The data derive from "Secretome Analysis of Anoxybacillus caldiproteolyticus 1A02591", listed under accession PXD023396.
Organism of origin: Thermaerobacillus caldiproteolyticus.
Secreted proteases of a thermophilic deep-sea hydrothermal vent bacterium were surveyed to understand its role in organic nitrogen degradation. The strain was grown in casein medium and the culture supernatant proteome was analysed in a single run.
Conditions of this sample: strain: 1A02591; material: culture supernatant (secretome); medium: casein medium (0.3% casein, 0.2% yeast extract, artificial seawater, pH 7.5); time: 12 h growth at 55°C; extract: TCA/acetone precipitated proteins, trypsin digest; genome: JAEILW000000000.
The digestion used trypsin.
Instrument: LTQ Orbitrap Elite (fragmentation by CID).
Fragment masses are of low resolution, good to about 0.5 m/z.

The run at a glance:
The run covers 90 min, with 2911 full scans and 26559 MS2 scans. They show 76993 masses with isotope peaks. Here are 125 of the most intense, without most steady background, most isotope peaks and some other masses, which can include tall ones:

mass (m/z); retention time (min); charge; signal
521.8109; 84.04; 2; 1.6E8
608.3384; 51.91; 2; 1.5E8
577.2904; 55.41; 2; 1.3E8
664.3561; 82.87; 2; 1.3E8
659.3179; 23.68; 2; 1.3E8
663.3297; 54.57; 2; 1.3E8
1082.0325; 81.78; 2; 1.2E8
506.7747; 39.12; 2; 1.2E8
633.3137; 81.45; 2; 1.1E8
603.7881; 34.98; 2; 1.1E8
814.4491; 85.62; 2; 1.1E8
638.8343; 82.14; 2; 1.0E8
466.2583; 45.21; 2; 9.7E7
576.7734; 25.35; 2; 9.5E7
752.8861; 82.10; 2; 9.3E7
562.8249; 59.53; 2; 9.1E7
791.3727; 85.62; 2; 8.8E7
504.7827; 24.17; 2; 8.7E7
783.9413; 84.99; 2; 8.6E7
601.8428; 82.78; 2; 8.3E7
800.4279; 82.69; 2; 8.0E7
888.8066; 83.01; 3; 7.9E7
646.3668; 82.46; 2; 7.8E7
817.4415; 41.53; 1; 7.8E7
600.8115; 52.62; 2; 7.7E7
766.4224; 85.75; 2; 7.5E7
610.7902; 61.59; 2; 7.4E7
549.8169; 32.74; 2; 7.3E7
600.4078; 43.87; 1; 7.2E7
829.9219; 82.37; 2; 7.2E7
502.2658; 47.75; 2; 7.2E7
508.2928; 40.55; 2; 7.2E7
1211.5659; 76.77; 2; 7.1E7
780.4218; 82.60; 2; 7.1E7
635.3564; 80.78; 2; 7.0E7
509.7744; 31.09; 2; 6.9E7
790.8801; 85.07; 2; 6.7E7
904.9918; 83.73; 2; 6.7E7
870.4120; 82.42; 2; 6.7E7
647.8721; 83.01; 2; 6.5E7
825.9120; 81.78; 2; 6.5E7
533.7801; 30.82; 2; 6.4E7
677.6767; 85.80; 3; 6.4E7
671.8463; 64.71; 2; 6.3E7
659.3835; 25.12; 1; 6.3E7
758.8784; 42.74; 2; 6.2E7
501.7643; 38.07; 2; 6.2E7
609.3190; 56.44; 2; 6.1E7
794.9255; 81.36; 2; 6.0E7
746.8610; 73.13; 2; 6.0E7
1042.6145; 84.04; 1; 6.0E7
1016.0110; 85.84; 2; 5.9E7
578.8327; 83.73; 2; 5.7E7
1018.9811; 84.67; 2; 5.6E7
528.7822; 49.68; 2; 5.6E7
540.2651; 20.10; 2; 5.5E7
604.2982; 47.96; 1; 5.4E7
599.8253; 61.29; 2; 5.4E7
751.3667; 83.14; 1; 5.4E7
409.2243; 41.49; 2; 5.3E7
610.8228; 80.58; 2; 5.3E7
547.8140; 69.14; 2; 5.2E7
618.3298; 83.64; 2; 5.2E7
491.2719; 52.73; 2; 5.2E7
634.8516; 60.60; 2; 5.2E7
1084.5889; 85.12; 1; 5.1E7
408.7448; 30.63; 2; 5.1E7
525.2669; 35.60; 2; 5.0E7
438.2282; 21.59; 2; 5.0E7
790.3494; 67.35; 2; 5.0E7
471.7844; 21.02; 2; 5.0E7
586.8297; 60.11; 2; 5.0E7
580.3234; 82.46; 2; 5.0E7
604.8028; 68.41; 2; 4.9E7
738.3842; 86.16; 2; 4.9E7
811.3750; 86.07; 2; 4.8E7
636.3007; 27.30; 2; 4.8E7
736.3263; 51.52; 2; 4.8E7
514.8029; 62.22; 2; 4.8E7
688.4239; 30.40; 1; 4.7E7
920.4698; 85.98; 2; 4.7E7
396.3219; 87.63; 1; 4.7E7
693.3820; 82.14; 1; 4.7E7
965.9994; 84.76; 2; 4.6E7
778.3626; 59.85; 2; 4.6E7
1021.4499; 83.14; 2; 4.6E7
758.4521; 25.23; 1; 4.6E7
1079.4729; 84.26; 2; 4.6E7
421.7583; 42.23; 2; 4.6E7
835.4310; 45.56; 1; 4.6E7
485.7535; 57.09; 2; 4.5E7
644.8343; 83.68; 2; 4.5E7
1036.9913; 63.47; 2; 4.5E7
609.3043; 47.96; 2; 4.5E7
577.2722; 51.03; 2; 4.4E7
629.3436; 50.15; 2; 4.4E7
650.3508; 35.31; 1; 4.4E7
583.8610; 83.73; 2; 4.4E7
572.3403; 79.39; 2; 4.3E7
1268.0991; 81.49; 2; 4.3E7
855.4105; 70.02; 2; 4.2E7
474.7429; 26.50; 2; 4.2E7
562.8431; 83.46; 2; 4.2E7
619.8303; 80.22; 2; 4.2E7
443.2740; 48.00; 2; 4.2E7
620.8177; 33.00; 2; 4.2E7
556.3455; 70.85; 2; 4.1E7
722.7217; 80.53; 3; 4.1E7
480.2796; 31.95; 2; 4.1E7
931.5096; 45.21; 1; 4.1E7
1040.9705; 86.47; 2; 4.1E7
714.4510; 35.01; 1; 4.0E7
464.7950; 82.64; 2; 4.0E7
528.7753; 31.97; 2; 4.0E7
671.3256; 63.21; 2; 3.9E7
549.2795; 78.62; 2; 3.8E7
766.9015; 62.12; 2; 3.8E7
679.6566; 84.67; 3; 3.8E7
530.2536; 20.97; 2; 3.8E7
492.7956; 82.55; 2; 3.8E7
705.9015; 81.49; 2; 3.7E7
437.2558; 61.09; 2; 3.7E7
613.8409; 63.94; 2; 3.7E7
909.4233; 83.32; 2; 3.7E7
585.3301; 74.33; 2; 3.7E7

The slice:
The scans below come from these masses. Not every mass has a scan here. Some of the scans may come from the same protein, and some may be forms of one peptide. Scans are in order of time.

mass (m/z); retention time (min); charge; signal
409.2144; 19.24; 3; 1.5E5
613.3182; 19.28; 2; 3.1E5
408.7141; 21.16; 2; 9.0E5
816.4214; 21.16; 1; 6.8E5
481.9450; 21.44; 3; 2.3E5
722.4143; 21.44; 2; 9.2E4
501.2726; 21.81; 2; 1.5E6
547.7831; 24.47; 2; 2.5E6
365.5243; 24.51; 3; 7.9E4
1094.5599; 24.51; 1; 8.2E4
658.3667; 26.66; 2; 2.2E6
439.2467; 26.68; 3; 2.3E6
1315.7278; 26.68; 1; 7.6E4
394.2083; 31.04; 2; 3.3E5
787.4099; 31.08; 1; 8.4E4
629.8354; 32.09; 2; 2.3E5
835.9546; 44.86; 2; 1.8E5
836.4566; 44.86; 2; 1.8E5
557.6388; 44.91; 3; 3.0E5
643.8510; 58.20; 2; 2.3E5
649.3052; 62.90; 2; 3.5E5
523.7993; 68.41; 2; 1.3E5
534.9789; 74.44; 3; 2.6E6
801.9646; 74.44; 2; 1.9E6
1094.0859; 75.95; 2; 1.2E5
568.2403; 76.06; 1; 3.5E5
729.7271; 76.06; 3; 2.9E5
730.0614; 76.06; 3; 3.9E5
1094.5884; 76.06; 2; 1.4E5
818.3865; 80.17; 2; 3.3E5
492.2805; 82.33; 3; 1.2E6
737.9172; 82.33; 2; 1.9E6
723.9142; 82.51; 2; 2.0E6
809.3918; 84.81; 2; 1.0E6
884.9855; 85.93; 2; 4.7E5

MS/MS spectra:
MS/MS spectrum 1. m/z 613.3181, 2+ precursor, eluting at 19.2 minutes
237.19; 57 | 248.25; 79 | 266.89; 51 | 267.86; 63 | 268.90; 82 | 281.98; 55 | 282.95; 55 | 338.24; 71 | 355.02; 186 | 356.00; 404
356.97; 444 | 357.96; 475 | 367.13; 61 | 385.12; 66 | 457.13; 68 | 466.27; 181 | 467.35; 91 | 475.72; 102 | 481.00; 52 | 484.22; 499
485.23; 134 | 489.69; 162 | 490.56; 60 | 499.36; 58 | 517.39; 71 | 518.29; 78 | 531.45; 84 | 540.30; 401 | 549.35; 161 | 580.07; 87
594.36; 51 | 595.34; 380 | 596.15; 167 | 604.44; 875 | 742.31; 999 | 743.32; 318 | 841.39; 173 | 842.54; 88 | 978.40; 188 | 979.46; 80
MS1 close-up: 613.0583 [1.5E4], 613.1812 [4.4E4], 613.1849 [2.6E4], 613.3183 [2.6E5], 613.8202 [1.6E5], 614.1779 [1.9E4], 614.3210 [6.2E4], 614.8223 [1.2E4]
Fragment ions:
ion	m/z
y2+	248.25
y3+	385.12
y4+	484.22
b4+	457.13
b7+	742.31
b8+	841.39
b9+	978.40
b9++	489.69
b10++	540.30
y3-H2O+	367.13
y4-H2O+	466.27
precursor-H2O++	604.44
y4+ 13C	485.23
b7+ 13C	743.32
b8+ 13C	842.54
b9+ 13C	979.46
Top candidate: GRNEIGDVHTK, probability 0.99

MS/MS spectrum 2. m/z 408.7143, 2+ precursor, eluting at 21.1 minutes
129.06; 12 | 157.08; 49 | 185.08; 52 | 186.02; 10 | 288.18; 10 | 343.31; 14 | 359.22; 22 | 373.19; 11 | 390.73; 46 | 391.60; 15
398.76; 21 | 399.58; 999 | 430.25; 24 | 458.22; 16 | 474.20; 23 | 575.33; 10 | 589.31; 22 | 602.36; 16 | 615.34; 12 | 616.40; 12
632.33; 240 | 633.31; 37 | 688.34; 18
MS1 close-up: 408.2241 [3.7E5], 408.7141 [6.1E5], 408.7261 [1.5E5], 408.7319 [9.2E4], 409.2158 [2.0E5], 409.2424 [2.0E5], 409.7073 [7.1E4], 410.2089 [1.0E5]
Fragment ions:
ion	m/z
y3+	359.22
y4+	474.20
y6+	632.33
b2+	185.08
b5+	458.22
a5+	430.25
precursor-H2O++	399.58
y6+ 13C	633.31
Top candidate: AIGTDPSR, probability 0.99

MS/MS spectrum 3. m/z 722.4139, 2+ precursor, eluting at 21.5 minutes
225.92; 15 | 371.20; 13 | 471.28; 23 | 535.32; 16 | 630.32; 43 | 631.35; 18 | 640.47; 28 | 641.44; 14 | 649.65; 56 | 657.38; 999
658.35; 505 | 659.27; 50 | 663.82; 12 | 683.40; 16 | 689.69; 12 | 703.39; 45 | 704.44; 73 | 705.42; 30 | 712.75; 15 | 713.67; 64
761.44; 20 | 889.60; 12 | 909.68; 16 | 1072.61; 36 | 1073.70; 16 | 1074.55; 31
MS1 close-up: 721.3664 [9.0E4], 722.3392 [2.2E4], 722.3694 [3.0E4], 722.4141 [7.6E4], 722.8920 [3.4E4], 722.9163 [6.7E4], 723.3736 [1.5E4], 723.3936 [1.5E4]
Fragment ions:
ion	m/z
y4+	535.32
y6+	761.44
b6+	683.40
b9+	1072.61
b9+ 13C	1073.70
Top candidate: KPSEIKPEYPKK, probability 0.98

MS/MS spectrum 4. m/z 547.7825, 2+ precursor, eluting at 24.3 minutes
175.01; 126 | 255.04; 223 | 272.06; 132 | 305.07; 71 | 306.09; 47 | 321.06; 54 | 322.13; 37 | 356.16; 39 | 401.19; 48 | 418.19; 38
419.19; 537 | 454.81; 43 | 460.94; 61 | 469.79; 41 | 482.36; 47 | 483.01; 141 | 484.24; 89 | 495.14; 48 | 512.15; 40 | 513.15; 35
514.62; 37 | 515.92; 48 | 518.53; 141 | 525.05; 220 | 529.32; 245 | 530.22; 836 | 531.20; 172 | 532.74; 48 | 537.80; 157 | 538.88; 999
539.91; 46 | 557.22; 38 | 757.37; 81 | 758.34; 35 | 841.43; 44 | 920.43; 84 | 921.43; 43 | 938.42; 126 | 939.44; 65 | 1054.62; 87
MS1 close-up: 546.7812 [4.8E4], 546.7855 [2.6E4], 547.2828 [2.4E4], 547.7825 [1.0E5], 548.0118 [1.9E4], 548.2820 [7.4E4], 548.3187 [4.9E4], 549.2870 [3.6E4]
Fragment ions:
ion	m/z
y1+	175.01
y7+	841.43
y8+	938.42
y8++	469.79
b5+	557.22
b7+	757.37
b8+	920.43
y2-NH3+	321.06
a5+	529.32
precursor-H2O++	538.88
b7+ 13C	758.34
y8+ 13C	939.44
Top candidate: RPSSESLYR, probability 0.99

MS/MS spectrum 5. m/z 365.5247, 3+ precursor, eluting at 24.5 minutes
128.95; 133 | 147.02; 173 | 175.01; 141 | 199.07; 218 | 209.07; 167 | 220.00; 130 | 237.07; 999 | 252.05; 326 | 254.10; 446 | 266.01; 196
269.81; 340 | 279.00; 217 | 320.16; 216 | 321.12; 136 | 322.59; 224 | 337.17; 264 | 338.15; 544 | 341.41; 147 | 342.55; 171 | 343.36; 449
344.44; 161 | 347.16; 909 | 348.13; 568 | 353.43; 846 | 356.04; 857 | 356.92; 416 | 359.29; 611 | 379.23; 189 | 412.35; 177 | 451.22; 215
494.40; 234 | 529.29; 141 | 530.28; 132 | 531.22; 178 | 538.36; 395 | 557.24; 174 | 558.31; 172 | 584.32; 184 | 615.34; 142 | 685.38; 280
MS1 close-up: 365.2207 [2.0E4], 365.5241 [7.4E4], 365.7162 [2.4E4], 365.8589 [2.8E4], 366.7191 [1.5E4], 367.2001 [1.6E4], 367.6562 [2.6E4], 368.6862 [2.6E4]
Fragment ions:
ion	m/z
y1+	175.01
y2+	338.15
y3+	451.22
y4+	538.36
y4++	269.81
b2+	254.10
b5+	557.24
b5++	279.00
b6++	322.59
b7++	379.23
y2-H2O+	320.16
Top candidate: RPSSESLYR, probability 0.99

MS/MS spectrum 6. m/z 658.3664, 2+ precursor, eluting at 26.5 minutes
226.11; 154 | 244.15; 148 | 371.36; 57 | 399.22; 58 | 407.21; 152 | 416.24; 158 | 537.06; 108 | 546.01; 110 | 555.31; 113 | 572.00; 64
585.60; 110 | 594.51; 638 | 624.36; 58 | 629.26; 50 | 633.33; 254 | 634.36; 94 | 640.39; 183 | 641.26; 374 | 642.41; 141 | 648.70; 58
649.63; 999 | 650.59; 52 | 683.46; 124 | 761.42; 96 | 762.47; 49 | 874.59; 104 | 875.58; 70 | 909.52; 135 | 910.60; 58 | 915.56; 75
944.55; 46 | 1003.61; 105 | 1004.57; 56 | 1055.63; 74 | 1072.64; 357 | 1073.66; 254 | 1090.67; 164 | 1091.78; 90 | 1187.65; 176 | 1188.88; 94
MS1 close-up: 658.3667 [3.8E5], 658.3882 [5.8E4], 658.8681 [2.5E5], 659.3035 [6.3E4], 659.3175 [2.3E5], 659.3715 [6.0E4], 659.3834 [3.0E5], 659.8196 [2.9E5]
Against scan 3, the neutral mass is about 128.10 Da lighter. Recurring here: that scan's b6+ and b9+. Moved by the same mass: that scan's y4+ to 407.21 (y3+ here), y6+ to 633.33 (y5+ here).
Fragment ions:
ion	m/z
y2+	244.15
y3+	407.21
y5+	633.33
y6+	761.42
y7+	874.59
y8+	1003.61
y9+	1090.67
y9++	546.01
y10+	1187.65
y10++	594.51
b2+	226.11
b5+	555.31
b6+	683.46
b8+	909.52
b9+	1072.64
b9-NH3+	1055.63
b9++ or y9-H2O++	537.06
b10++ or y10-H2O++	585.60
precursor-H2O++	649.63
y5+ 13C	634.36
y7+ 13C	875.58
b8+ 13C	910.60
y8+ 13C	1004.57
b9+ 13C	1073.66
y9+ 13C	1091.78
Top candidate: KPSEIKPEYPK, probability 0.99

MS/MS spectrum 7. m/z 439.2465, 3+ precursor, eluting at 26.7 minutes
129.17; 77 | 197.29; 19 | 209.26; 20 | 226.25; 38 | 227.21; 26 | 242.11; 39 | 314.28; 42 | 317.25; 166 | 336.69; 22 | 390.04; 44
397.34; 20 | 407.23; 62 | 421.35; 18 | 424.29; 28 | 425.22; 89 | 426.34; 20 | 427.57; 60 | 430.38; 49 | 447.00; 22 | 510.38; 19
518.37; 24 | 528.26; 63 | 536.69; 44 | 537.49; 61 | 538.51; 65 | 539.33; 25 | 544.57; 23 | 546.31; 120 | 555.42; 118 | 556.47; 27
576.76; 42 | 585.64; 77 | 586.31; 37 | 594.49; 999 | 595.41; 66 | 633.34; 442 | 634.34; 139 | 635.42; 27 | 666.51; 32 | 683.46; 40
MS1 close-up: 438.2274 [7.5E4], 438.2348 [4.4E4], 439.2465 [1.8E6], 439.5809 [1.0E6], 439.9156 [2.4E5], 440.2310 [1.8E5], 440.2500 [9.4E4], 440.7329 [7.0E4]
Same neutral mass as scan 6, at another charge and at about the same time. The peaks in common include scan 6's b5+, b6+, y3+, y5+ and y10++.
Fragment ions:
ion	m/z
y3+	407.23
y5+	633.34
y5++	317.25
y10++	594.49
b5+	555.42
b6+	683.46
y1-H2O+	129.17
y4-H2O+	518.37
b4-H2O+	424.29
b4-NH3+	425.22
b4-NH3+ 13C	426.34
b5+ 13C	556.47
y5+ 13C	634.34
Top candidate: KPSEIKPEYPK, probability 0.99

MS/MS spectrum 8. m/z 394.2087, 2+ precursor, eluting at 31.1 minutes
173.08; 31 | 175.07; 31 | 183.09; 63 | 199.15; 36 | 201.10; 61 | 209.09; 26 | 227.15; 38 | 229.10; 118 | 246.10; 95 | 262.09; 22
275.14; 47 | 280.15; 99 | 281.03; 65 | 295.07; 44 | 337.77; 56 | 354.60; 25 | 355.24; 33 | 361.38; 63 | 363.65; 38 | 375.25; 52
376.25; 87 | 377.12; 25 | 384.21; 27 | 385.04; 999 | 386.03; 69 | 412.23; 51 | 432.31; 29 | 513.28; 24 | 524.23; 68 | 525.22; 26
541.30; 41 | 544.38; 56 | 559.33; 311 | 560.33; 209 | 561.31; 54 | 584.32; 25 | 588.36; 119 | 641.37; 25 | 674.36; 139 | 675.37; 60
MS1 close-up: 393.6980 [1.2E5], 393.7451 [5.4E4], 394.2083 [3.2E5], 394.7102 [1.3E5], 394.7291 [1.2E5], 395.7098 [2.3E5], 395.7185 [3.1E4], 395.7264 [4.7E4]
Fragment ions:
ion	m/z
y3+	275.14
y4+	412.23
y5+	559.33
y5++	280.15
y6+	674.36
b2+	229.10
b3+	376.25
b4+	513.28
b5+	584.32
b6+	641.37
y5-H2O+	541.30
a2+	201.10
precursor-H2O++	385.04
b3+ 13C	377.12
y6+ 13C	675.37
Top candidate: LDFHAGK, probability 0.99

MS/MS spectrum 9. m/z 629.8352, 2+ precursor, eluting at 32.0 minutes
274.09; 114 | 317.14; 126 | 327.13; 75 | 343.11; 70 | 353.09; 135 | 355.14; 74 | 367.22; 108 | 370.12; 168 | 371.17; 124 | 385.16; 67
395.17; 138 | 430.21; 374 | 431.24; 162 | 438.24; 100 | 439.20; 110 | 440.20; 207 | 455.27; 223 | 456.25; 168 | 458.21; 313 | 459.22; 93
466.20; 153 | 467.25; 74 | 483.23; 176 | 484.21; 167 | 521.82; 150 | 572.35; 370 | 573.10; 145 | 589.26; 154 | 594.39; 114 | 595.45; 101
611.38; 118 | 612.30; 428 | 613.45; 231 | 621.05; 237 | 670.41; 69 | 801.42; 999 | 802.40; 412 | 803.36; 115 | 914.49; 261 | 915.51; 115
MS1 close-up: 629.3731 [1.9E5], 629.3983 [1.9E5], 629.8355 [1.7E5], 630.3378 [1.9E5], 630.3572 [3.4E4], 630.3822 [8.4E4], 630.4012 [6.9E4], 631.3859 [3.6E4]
Fragment ions:
ion	m/z
y5+	589.26
y7+	801.42
y8+	914.49
y9++	521.82
y10++	572.35
b4+	458.21
b6+	670.41
b3-H2O+	327.13
b4-H2O+	440.20
a3+	317.14
a4+	430.21
precursor-H2O++	621.05
b4+ 13C	459.22
y7+ 13C	802.40
y8+ 13C	915.51
Top candidate: DTKLPDNVQTK, probability 0.90 / DTKLGPEEITR, probability 0.05

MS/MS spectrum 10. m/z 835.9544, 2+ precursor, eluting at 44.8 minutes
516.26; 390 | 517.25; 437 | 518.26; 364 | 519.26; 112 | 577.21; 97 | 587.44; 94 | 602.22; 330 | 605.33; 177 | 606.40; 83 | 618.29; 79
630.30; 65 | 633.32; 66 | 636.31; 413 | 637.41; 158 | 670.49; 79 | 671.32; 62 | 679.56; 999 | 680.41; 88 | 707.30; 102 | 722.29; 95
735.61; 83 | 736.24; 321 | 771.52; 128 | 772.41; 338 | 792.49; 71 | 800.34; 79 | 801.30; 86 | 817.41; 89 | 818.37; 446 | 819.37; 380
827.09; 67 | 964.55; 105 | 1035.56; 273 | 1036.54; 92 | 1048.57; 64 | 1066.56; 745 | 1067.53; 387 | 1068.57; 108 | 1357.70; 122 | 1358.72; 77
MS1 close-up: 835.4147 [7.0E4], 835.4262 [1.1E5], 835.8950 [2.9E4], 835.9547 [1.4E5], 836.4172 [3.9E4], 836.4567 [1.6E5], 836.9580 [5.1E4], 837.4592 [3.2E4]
Fragment ions:
ion	m/z
y6+	636.31
y7+	707.30
y10+	1066.56
y11++	602.22
y13+	1357.70
y13++	679.56
y14++	736.24
b6+	605.33
b9+	964.55
b10+	1035.56
y6-H2O+	618.29
y10-H2O+	1048.57
y13-H2O++	670.49
b6-H2O+	587.44
precursor-H2O++	827.09
b6+ 13C	606.40
y6+ 13C	637.41
b10+ 13C	1036.54
y10+ 13C	1067.53
y13+ 13C	1358.72
Top candidate: TVLPGHPYVAPPTHGK, probability 0.90

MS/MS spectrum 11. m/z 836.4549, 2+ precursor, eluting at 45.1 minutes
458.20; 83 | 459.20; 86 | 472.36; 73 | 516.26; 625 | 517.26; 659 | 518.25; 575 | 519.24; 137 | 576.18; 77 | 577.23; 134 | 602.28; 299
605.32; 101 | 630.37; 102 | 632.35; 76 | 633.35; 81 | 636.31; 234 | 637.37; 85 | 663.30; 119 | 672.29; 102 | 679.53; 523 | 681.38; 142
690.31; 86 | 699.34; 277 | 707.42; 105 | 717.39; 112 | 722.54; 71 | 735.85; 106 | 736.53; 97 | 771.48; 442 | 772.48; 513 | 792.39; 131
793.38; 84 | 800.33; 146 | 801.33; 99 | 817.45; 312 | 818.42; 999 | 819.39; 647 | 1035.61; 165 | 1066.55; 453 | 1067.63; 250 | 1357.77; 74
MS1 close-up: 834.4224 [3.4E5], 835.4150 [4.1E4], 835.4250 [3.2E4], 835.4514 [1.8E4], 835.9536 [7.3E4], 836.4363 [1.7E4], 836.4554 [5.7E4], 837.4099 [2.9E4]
Fragment ions:
ion	m/z
y6+	636.31
y7+	707.42
y10+	1066.55
y11++	602.28
y13+	1357.77
y13++	679.53
y14++	735.85
b6+	605.32
b10+	1035.61
y7-NH3+	690.31
a6+	577.23
y6+ 13C	637.37
y10+ 13C	1067.63
Top candidate: TVLPGHPYVAPPTHGK selected as M+1, probability 0.90

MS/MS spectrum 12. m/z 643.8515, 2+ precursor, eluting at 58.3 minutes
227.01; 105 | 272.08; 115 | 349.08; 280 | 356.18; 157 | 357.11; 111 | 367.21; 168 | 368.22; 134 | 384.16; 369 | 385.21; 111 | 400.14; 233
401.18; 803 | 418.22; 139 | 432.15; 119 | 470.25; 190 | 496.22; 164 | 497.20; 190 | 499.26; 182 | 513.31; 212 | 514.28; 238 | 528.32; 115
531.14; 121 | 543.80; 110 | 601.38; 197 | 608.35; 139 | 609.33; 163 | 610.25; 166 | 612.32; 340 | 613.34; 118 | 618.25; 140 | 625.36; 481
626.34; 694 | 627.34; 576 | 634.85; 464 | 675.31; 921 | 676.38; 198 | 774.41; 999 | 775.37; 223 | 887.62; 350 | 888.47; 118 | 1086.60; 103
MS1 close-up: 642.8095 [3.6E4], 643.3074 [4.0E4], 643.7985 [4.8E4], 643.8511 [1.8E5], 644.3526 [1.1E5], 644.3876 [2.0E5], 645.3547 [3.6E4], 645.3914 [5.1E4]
Fragment ions:
ion	m/z
y5+	618.25
y6+	675.31
y7+	774.41
y8+	887.62
y10+	1086.60
y10++	543.80
b3+	272.08
b4+	400.14
b5+	513.31
b6+	612.32
b5-NH3+	496.22
precursor-H2O++	634.85
b6+ 13C	613.34
y6+ 13C	676.38
y7+ 13C	775.37
y8+ 13C	888.47
Top candidate: ISAQIVGDDIQK, probability 0.99

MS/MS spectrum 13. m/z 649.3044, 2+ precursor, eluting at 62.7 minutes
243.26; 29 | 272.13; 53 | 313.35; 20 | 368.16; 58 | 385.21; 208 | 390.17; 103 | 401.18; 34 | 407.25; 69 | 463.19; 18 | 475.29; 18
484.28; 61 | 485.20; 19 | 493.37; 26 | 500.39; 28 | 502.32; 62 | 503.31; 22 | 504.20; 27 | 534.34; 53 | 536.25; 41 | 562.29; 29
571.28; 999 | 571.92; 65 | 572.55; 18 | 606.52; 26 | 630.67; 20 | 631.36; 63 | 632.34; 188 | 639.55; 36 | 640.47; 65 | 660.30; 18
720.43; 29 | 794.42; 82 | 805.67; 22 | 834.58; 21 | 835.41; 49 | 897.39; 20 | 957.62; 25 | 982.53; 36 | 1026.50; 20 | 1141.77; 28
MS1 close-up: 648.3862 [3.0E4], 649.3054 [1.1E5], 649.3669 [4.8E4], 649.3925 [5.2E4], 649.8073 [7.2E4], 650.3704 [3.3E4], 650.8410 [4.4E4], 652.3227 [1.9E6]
Fragment ions:
ion	m/z
y4+	493.37
y5+	606.52
y7+	794.42
y8+	957.62
y10++	571.28
b5+	504.20
y4-H2O+	475.29
y6-NH3+	720.43
y9-H2O+	1026.50
a4+	313.35
precursor-H2O++	640.47
Top candidate: GVPSYGMIC(+57.02)SAR, probability 0.90

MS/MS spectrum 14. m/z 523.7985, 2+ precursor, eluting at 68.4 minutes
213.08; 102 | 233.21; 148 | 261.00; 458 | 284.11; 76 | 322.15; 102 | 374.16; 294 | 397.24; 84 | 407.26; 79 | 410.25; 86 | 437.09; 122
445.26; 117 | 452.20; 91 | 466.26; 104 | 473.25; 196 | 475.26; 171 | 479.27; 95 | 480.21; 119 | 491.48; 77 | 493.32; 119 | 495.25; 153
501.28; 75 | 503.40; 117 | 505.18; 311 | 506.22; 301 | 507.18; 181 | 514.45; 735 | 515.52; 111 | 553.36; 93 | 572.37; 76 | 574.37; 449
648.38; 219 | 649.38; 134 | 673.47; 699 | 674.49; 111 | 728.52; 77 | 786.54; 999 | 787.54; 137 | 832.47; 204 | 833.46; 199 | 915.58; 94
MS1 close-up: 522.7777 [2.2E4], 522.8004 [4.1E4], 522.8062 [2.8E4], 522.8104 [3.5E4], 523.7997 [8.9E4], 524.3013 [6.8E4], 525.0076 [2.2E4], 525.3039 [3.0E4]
Fragment ions:
ion	m/z
y5+	475.26
y6+	574.37
y7+	673.47
y8+	786.54
y9+	915.58
b2+	261.00
b3+	374.16
b4+	473.25
b5+	572.37
a2+	233.21
a4+	445.26
precursor-H2O++	514.45
y7+ 13C	674.49
y8+ 13C	787.54
Top candidate: MEIVVSAAVK, probability 0.99

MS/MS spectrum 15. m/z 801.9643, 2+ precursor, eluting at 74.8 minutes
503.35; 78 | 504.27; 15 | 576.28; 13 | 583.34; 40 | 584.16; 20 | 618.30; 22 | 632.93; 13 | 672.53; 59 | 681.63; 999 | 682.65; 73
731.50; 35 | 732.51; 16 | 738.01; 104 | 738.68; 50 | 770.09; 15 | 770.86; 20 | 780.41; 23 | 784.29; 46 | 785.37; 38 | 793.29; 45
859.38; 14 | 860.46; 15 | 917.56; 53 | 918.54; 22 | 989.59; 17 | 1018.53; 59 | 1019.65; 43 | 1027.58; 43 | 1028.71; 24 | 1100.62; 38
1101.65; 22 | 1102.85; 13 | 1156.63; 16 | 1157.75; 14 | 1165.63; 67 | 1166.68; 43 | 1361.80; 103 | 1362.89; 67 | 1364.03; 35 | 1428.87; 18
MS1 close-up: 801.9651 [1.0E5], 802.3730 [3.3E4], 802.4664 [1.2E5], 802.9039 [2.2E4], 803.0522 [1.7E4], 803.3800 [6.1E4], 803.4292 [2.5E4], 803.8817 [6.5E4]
Fragment ions:
ion	m/z
y4+	503.35
y5+	618.30
y6+	731.50
y8+	917.56
y9+	1018.53
y10+	1165.63
y10++	583.34
y12+	1361.80
y12++	681.63
y13++	738.01
b10+	1100.62
b13+	1428.87
y12-H2O++	672.53
y4+ 13C	504.27
y6+ 13C	732.51
y8+ 13C	918.54
y9+ 13C	1019.65
b10+ 13C	1101.65
y10+ 13C	1166.68
y12+ 13C	1362.89
Top candidate: KIPVFTGELDSLKR, probability 0.99

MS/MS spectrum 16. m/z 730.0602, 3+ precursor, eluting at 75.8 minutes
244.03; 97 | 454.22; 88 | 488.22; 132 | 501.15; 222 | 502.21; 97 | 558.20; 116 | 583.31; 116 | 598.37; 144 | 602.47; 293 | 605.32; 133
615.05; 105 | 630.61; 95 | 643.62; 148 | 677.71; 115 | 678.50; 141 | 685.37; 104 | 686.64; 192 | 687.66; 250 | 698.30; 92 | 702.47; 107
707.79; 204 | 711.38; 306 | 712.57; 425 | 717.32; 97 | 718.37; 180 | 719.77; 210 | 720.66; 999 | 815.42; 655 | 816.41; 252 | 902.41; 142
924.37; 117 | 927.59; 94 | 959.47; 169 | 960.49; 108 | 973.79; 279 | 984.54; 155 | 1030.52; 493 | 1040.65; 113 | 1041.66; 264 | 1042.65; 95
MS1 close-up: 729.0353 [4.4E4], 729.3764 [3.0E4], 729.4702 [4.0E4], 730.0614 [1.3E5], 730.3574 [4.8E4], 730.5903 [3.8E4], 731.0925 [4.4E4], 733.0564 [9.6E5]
Fragment ions:
ion	m/z
y5+	605.32
y6+	718.37
y7+	815.42
y8+	902.41
y9+	959.47
y11++	602.47
y17++	924.37
y18++	973.79
y19++	1030.52
b6+	685.37
b8+	927.59
b9+	984.54
b11++	615.05
y4-H2O+	488.22
y7+ 13C	816.41
y9+ 13C	960.49
Top candidate: KLVTKDELGPFGSPIVDSER selected as M+1, probability 0.99

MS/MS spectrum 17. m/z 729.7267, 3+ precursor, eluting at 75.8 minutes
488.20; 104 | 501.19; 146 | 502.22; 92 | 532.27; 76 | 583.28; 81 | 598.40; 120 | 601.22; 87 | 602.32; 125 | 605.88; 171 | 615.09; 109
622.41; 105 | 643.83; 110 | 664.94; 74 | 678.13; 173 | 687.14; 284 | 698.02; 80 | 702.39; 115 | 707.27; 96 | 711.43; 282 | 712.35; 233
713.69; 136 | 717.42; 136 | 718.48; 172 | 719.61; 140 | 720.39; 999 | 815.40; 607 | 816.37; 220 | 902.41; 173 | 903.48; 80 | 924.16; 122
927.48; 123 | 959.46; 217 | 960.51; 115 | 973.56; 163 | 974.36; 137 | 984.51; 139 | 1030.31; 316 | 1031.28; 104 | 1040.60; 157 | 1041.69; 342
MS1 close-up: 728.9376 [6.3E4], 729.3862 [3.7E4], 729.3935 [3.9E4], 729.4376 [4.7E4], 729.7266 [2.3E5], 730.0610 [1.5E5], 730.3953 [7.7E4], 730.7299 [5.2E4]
Fragment ions:
ion	m/z
y6+	718.48
y7+	815.40
y8+	902.41
y9+	959.46
y11++	602.32
y17++	924.16
y18++	973.56
y19++	1030.31
b8+	927.48
b9+	984.51
b11++	615.09
y4-H2O+	488.20
b10-H2O++	532.27
b11-H2O++	605.88
y7+ 13C	816.37
y8+ 13C	903.48
y9+ 13C	960.51
Top candidate: KLVTKDELGPFGSPIVDSER, probability 0.90

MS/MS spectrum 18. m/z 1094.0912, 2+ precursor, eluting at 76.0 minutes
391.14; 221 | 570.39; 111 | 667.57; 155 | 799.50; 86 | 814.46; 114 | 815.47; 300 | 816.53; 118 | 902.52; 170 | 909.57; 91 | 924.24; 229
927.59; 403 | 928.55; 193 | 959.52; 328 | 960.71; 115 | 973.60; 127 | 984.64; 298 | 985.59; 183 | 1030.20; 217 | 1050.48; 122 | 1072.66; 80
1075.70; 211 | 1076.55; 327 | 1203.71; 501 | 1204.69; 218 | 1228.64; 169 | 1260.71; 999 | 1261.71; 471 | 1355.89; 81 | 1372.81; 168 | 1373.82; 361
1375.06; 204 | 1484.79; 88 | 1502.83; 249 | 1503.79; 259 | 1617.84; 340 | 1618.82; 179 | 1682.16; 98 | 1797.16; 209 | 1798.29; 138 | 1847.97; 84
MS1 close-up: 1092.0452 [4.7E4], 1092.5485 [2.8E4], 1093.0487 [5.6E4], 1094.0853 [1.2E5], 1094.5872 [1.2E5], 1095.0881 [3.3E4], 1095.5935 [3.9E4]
The same neutral mass as scan 17, in a different charge state and at about the same time. Recurring here: that scan's b8+, b9+, y7+, y8+, y9+, y17++, y18++ and y19++.
Fragment ions:
ion	m/z
y3+	391.14
y7+	815.47
y8+	902.52
y9+	959.52
y11+	1203.71
y12+	1260.71
y13+	1373.82
y14+	1502.83
y15+	1617.84
y17++	924.24
y18++	973.60
y19++	1030.20
b5+	570.39
b7+	814.46
b8+	927.59
b9+	984.64
b11+	1228.64
b13+	1372.81
b16+	1682.16
b17+	1797.16
y14-H2O+	1484.79
b6-H2O+	667.57
b8-H2O+	909.57
y7+ 13C	816.53
b8+ 13C	928.55
y9+ 13C	960.71
b9+ 13C	985.59
y11+ 13C	1204.69
y12+ 13C	1261.71
y14+ 13C	1503.79
y15+ 13C	1618.82
b17+ 13C	1798.29
Top candidate: KLVTKDELGPFGSPIVDSER, probability 0.99

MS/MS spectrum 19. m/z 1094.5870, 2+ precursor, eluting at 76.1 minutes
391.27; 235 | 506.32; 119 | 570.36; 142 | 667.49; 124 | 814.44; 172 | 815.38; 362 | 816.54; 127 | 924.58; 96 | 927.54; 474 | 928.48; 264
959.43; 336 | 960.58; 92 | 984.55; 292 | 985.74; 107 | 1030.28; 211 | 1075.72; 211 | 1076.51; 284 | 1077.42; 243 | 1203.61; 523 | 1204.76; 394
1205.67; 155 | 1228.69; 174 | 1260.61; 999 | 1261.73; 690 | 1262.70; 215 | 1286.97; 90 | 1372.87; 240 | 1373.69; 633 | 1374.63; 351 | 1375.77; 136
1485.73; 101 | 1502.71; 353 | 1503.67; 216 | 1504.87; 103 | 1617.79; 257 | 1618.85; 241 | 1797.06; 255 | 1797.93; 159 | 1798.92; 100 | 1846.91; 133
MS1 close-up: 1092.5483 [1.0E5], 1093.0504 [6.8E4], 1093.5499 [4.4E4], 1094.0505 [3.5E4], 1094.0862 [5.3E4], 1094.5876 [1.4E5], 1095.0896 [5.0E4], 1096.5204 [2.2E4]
Fragment ions:
ion	m/z
y3+	391.27
y4+	506.32
y7+	815.38
y9+	959.43
y11+	1203.61
y12+	1260.61
y13+	1373.69
y14+	1502.71
y15+	1617.79
y17+	1846.91
y19++	1030.28
b5+	570.36
b7+	814.44
b8+	927.54
b9+	984.55
b11+	1228.69
b13+	1372.87
b17+	1797.06
y14-NH3+	1485.73
b6-H2O+	667.49
y7+ 13C	816.54
b8+ 13C	928.48
y9+ 13C	960.58
b9+ 13C	985.74
y11+ 13C	1204.76
y12+ 13C	1261.73
y13+ 13C	1374.63
y14+ 13C	1503.67
y15+ 13C	1618.85
b17+ 13C	1797.93
Top candidate: KLVTKDELGPFGSPIVDSER selected as M+1, probability 0.99

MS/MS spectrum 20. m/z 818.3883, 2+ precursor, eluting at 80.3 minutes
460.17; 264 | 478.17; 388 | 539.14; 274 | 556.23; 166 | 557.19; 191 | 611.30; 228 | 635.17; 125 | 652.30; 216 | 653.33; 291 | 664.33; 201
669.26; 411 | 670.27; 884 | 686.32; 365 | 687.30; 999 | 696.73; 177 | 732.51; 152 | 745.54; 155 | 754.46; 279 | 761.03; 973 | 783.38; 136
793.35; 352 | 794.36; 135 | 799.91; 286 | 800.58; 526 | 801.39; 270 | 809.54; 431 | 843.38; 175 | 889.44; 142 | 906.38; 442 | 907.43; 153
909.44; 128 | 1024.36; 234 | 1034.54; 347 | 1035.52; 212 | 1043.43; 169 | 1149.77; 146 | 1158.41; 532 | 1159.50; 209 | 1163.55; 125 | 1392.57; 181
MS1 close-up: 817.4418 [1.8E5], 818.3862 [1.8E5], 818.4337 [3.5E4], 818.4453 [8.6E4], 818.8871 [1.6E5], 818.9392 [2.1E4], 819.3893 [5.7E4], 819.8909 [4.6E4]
Fragment ions:
ion	m/z
y4+	478.17
y6+	664.33
y7+	793.35
y8+	906.38
y9+	1034.54
y10+	1163.55
y12++	732.51
y13++	761.03
b7+	843.38
b9+	1043.43
b10+	1158.41
b11++	653.33
b12+	1392.57
b12++	696.73
b13++	745.54
y4-H2O+	460.17
y8-NH3+	889.44
precursor-H2O++	809.54
y7+ 13C	794.36
y8+ 13C	907.43
y9+ 13C	1035.52
b10+ 13C	1159.50
Top candidate: N(+0.98)GWNEKIEADFSPK, probability 0.90

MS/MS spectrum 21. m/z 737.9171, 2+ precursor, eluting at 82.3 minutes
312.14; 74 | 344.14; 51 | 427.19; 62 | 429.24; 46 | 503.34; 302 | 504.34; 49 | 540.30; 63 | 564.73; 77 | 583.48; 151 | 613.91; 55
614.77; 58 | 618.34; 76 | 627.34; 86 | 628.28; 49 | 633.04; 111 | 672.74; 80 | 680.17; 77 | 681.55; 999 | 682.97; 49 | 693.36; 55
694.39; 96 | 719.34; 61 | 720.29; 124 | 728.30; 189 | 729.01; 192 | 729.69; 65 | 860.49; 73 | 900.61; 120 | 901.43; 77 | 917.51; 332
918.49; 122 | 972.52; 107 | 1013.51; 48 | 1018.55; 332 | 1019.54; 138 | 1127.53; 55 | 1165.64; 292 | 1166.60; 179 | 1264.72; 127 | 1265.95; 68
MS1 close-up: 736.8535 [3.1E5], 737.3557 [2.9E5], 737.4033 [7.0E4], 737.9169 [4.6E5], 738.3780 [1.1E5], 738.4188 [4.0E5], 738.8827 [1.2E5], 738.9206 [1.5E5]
Against scan 15, the neutral mass is about 128.09 Da lighter. The peaks in common include scan 15's y4+, y5+, y8+, y9+, y10+, y10++ and y12++. Moved by the same mass: that scan's b10+ to 972.52 (b9+ here).
Fragment ions:
ion	m/z
y4+	503.34
y5+	618.34
y7+	860.49
y8+	917.51
y9+	1018.55
y10+	1165.64
y10++	583.48
y11+	1264.72
y11++	633.04
y12++	681.55
b9+	972.52
b5-H2O+	540.30
a4+	429.24
precursor-H2O++	729.01
y4+ 13C	504.34
y8+ 13C	918.49
y9+ 13C	1019.54
y10+ 13C	1166.60
Top candidate: IPVFTGELDSLKR, probability 0.99

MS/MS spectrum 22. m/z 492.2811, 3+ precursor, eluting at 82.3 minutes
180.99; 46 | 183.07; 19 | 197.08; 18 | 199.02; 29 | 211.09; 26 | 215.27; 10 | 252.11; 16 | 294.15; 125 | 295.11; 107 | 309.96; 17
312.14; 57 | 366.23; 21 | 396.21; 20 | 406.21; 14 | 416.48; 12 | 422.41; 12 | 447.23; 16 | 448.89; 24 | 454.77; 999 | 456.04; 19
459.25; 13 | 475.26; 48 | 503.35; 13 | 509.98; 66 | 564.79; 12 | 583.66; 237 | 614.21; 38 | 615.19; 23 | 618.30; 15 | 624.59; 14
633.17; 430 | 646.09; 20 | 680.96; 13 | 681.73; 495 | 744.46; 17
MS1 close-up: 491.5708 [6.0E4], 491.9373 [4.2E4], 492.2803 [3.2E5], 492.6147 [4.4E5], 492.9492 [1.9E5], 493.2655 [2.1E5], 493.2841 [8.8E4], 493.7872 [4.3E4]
The same neutral mass as scan 21, in a different charge state and at about the same time. Shared peaks include that scan's y10++, y11++ and y12++.
Fragment ions:
ion	m/z
y6++	366.23
y9++	509.98
y10++	583.66
y11++	633.17
y12++	681.73
y12+++	454.77
b2+	211.09
Top candidate: IPVFTGELDSLKR, probability 0.99

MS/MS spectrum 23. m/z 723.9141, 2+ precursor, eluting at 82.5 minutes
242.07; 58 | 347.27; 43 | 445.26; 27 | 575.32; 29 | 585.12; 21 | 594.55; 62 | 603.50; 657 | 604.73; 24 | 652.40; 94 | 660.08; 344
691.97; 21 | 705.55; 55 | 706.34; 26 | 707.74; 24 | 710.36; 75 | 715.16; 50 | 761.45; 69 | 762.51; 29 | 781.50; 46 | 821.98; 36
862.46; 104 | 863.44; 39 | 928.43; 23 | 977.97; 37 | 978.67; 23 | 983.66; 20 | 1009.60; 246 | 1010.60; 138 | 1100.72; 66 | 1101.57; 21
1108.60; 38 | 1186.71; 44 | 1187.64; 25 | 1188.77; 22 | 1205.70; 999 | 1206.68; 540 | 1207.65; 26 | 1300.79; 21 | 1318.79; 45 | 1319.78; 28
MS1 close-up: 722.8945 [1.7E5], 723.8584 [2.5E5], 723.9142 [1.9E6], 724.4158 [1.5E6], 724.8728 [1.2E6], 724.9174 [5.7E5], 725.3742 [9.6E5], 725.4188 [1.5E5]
Against scan 15, this peptide measures about 156.10 Da lighter. Shared peaks include scan 15's b10+. Shifted by that mass: that scan's y4+ to 347.27 (y3+ here), y6+ to 575.32 (y5+ here), y8+ to 761.45 (y7+ here), y9+ to 862.46 (y8+ here), y10+ to 1009.60 (y9+ here).
Fragment ions:
ion	m/z
y3+	347.27
y5+	575.32
y7+	761.45
y8+	862.46
y9+	1009.60
y10+	1108.60
y11+	1205.70
y11++	603.50
y12+	1318.79
y12++	660.08
b10+	1100.72
y4-NH3+	445.26
precursor-H2O++	715.16
y7+ 13C	762.51
y8+ 13C	863.44
y9+ 13C	1010.60
b10+ 13C	1101.57
y11+ 13C	1206.68
y12+ 13C	1319.78
Top candidate: KIPVFTGELDSLK, probability 0.99

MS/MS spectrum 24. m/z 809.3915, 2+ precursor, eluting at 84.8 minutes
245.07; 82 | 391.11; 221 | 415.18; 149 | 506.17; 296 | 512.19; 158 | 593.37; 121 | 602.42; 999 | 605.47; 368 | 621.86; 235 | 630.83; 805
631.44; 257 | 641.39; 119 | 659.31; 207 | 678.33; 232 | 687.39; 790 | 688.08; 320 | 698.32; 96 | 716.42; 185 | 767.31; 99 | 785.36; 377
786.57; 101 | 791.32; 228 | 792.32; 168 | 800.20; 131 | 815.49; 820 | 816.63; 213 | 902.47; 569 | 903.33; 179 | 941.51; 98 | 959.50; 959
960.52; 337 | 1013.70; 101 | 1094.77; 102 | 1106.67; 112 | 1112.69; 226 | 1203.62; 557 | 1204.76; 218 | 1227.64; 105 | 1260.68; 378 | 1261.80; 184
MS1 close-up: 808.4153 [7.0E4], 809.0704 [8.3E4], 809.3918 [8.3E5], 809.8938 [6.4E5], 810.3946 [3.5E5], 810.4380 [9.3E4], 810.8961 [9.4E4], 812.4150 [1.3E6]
Relative to scan 17, this peptide measures about 569.39 Da lighter. The peaks in common include scan 17's y7+, y8+, y9+ and y11++. Shifted by that mass: that scan's b9+ to 415.18 (b4+ here).
Fragment ions:
ion	m/z
y3+	391.11
y4+	506.17
y5+	605.47
y7+	815.49
y8+	902.47
y9+	959.50
y10+	1106.67
y11+	1203.62
y11++	602.42
y12+	1260.68
y12++	630.83
y13++	687.39
b2+	245.07
b4+	415.18
b5+	512.19
b6+	659.31
b7+	716.42
b11+	1112.69
b12+	1227.64
y9-H2O+	941.51
y11-H2O++	593.37
y12-H2O++	621.86
y13-H2O++	678.33
b6-H2O+	641.39
b7-H2O+	698.32
b8-H2O+	785.36
y7+ 13C	816.63
y8+ 13C	903.33
y9+ 13C	960.52
y11+ 13C	1204.76
y12+ 13C	1261.80
Top candidate: DELGPFGSPIVDSER, probability 0.99

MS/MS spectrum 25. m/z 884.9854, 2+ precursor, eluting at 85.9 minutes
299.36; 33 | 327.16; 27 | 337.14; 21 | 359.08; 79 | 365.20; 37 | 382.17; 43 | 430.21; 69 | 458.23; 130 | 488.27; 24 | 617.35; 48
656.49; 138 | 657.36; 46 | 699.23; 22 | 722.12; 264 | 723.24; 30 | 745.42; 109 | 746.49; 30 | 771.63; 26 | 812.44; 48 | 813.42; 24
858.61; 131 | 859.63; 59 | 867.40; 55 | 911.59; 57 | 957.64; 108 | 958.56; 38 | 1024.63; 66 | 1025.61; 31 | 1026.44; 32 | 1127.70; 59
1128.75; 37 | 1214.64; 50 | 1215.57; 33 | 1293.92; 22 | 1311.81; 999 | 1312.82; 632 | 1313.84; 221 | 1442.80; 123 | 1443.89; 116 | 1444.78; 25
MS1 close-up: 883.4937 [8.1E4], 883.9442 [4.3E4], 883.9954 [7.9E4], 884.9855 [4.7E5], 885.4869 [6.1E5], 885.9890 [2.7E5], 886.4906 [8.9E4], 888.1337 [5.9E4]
Fragment ions:
ion	m/z
y4+	488.27
y5+	617.35
y6+	745.42
y7+	858.61
y8+	957.64
y10+	1127.70
y11+	1214.64
y12+	1311.81
y12++	656.49
y13+	1442.80
y13++	722.12
y14++	771.63
b4+	327.16
b5+	458.23
b9+	812.44
b10+	911.59
b11+	1024.63
a4+	299.36
a5+	430.21
y6+ 13C	746.49
b9+ 13C	813.42
y7+ 13C	859.63
y8+ 13C	958.56
b11+ 13C	1025.61
y10+ 13C	1128.75
y11+ 13C	1215.57
y12+ 13C	1312.82
y13+ 13C	1443.89
Top candidate: VGAVMPSGLVIQEAELR, probability 0.99

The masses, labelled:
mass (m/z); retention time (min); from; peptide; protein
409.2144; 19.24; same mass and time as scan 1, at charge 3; GRNEIGDVHTK; rqcH
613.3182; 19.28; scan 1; GRNEIGDVHTK; rqcH
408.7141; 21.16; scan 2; AIGTDPSR; DNA/RNA-binding domain of Phe-tRNA-synthetase-like protein (A0A7V9Z5X8)
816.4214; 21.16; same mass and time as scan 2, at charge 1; AIGTDPSR; DNA/RNA-binding domain of Phe-tRNA-synthetase-like protein (A0A7V9Z5X8)
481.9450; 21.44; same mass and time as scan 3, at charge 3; KPSEIKPEYPKK; Putative ABC transport system substrate-binding protein (A0A7W0BY26)
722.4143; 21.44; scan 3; KPSEIKPEYPKK; Putative ABC transport system substrate-binding protein (A0A7W0BY26)
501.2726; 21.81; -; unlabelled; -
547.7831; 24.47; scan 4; RPSSESLYR; DNA/RNA-binding domain of Phe-tRNA-synthetase-like protein (A0A7V9Z5X8)
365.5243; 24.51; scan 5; RPSSESLYR; DNA/RNA-binding domain of Phe-tRNA-synthetase-like protein (A0A7V9Z5X8)
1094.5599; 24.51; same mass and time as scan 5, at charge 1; RPSSESLYR; DNA/RNA-binding domain of Phe-tRNA-synthetase-like protein (A0A7V9Z5X8)
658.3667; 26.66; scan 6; KPSEIKPEYPK; Putative ABC transport system substrate-binding protein (A0A7W0BY26)
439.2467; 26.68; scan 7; KPSEIKPEYPK; Putative ABC transport system substrate-binding protein (A0A7W0BY26)
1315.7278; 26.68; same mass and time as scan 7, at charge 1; KPSEIKPEYPK; Putative ABC transport system substrate-binding protein (A0A7W0BY26)
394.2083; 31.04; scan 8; LDFHAGK; rqcH
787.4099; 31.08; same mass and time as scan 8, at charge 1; LDFHAGK; rqcH
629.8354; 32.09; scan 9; DTKLPDNVQTK; HAE1 family hydrophobic/amphiphilic exporter-1 (A0A7W0BZ03)
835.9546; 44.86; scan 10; TVLPGHPYVAPPTHGK; rqcH
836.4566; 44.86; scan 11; TVLPGHPYVAPPTHGK selected as M+1; rqcH
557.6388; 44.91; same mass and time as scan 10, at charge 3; TVLPGHPYVAPPTHGK; rqcH
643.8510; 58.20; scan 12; ISAQIVGDDIQK; HAE1 family hydrophobic/amphiphilic exporter-1 (A0A7W0BZ03)
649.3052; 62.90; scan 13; GVPSYGMIC(+57.02)SAR; tRNA-binding protein (A0A7V9Z4F1)
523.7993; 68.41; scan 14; MEIVVSAAVK; DNA/RNA-binding domain of Phe-tRNA-synthetase-like protein (A0A7V9Z5X8)
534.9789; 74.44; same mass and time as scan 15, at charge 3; KIPVFTGELDSLKR; Putative ABC transport system substrate-binding protein (A0A7W0BY26)
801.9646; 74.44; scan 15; KIPVFTGELDSLKR; Putative ABC transport system substrate-binding protein (A0A7W0BY26)
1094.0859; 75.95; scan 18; KLVTKDELGPFGSPIVDSER; DNA/RNA-binding domain of Phe-tRNA-synthetase-like protein (A0A7V9Z5X8)
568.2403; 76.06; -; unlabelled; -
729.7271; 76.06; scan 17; KLVTKDELGPFGSPIVDSER; DNA/RNA-binding domain of Phe-tRNA-synthetase-like protein (A0A7V9Z5X8)
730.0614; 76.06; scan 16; KLVTKDELGPFGSPIVDSER selected as M+1; DNA/RNA-binding domain of Phe-tRNA-synthetase-like protein (A0A7V9Z5X8)
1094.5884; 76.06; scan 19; KLVTKDELGPFGSPIVDSER selected as M+1; DNA/RNA-binding domain of Phe-tRNA-synthetase-like protein (A0A7V9Z5X8)
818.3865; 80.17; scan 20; N(+0.98)GWNEKIEADFSPK; tRNA-binding protein (A0A7V9Z4F1)
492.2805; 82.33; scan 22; IPVFTGELDSLKR; Putative ABC transport system substrate-binding protein (A0A7W0BY26)
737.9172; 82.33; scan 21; IPVFTGELDSLKR; Putative ABC transport system substrate-binding protein (A0A7W0BY26)
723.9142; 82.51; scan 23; KIPVFTGELDSLK; Putative ABC transport system substrate-binding protein (A0A7W0BY26)
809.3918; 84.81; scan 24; DELGPFGSPIVDSER; DNA/RNA-binding domain of Phe-tRNA-synthetase-like protein (A0A7V9Z5X8)
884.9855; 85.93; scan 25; VGAVMPSGLVIQEAELR; tRNA-binding protein (A0A7V9Z4F1)

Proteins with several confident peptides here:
- Scans 1, 8, 10 and 11: 3 peptides of Rqc2 homolog RqcH (rqcH, A0A7V9Z4V4, Thermaerobacillus caldiproteolyticus). These scans cover residues 106-116, 155-170 and 185-191 of its 570 residues.
- Scans 2, 4, 5, 14, 16, 17, 18, 19 and 24: 5 peptides of DNA/RNA-binding domain of Phe-tRNA-synthetase-like protein (HNR31_001426, A0A7V9Z5X8, Thermaerobacillus caldiproteolyticus). These scans cover residues 1-10, 70-77, 79-87 and 152-171 of its 221 residues.
- Scans 3, 6, 7, 15, 21, 22 and 23: 5 peptides of Putative ABC transport system substrate-binding protein (HNR31_001954, A0A7W0BY26, Thermaerobacillus caldiproteolyticus). These scans cover residues 253-266 and 296-307 of its 336 residues.
- Scans 9 and 12: 2 peptides of HAE1 family hydrophobic/amphiphilic exporter-1 (HNR31_000361, A0A7W0BZ03, Thermaerobacillus caldiproteolyticus). These scans cover residues 115-125 and 809-820 of its 1027 residues.
- Scans 13, 20 and 25: 3 peptides of tRNA-binding protein (HNR31_000599, A0A7V9Z4F1, Thermaerobacillus caldiproteolyticus). These scans cover residues 82-95 and 145-173 of its 201 residues.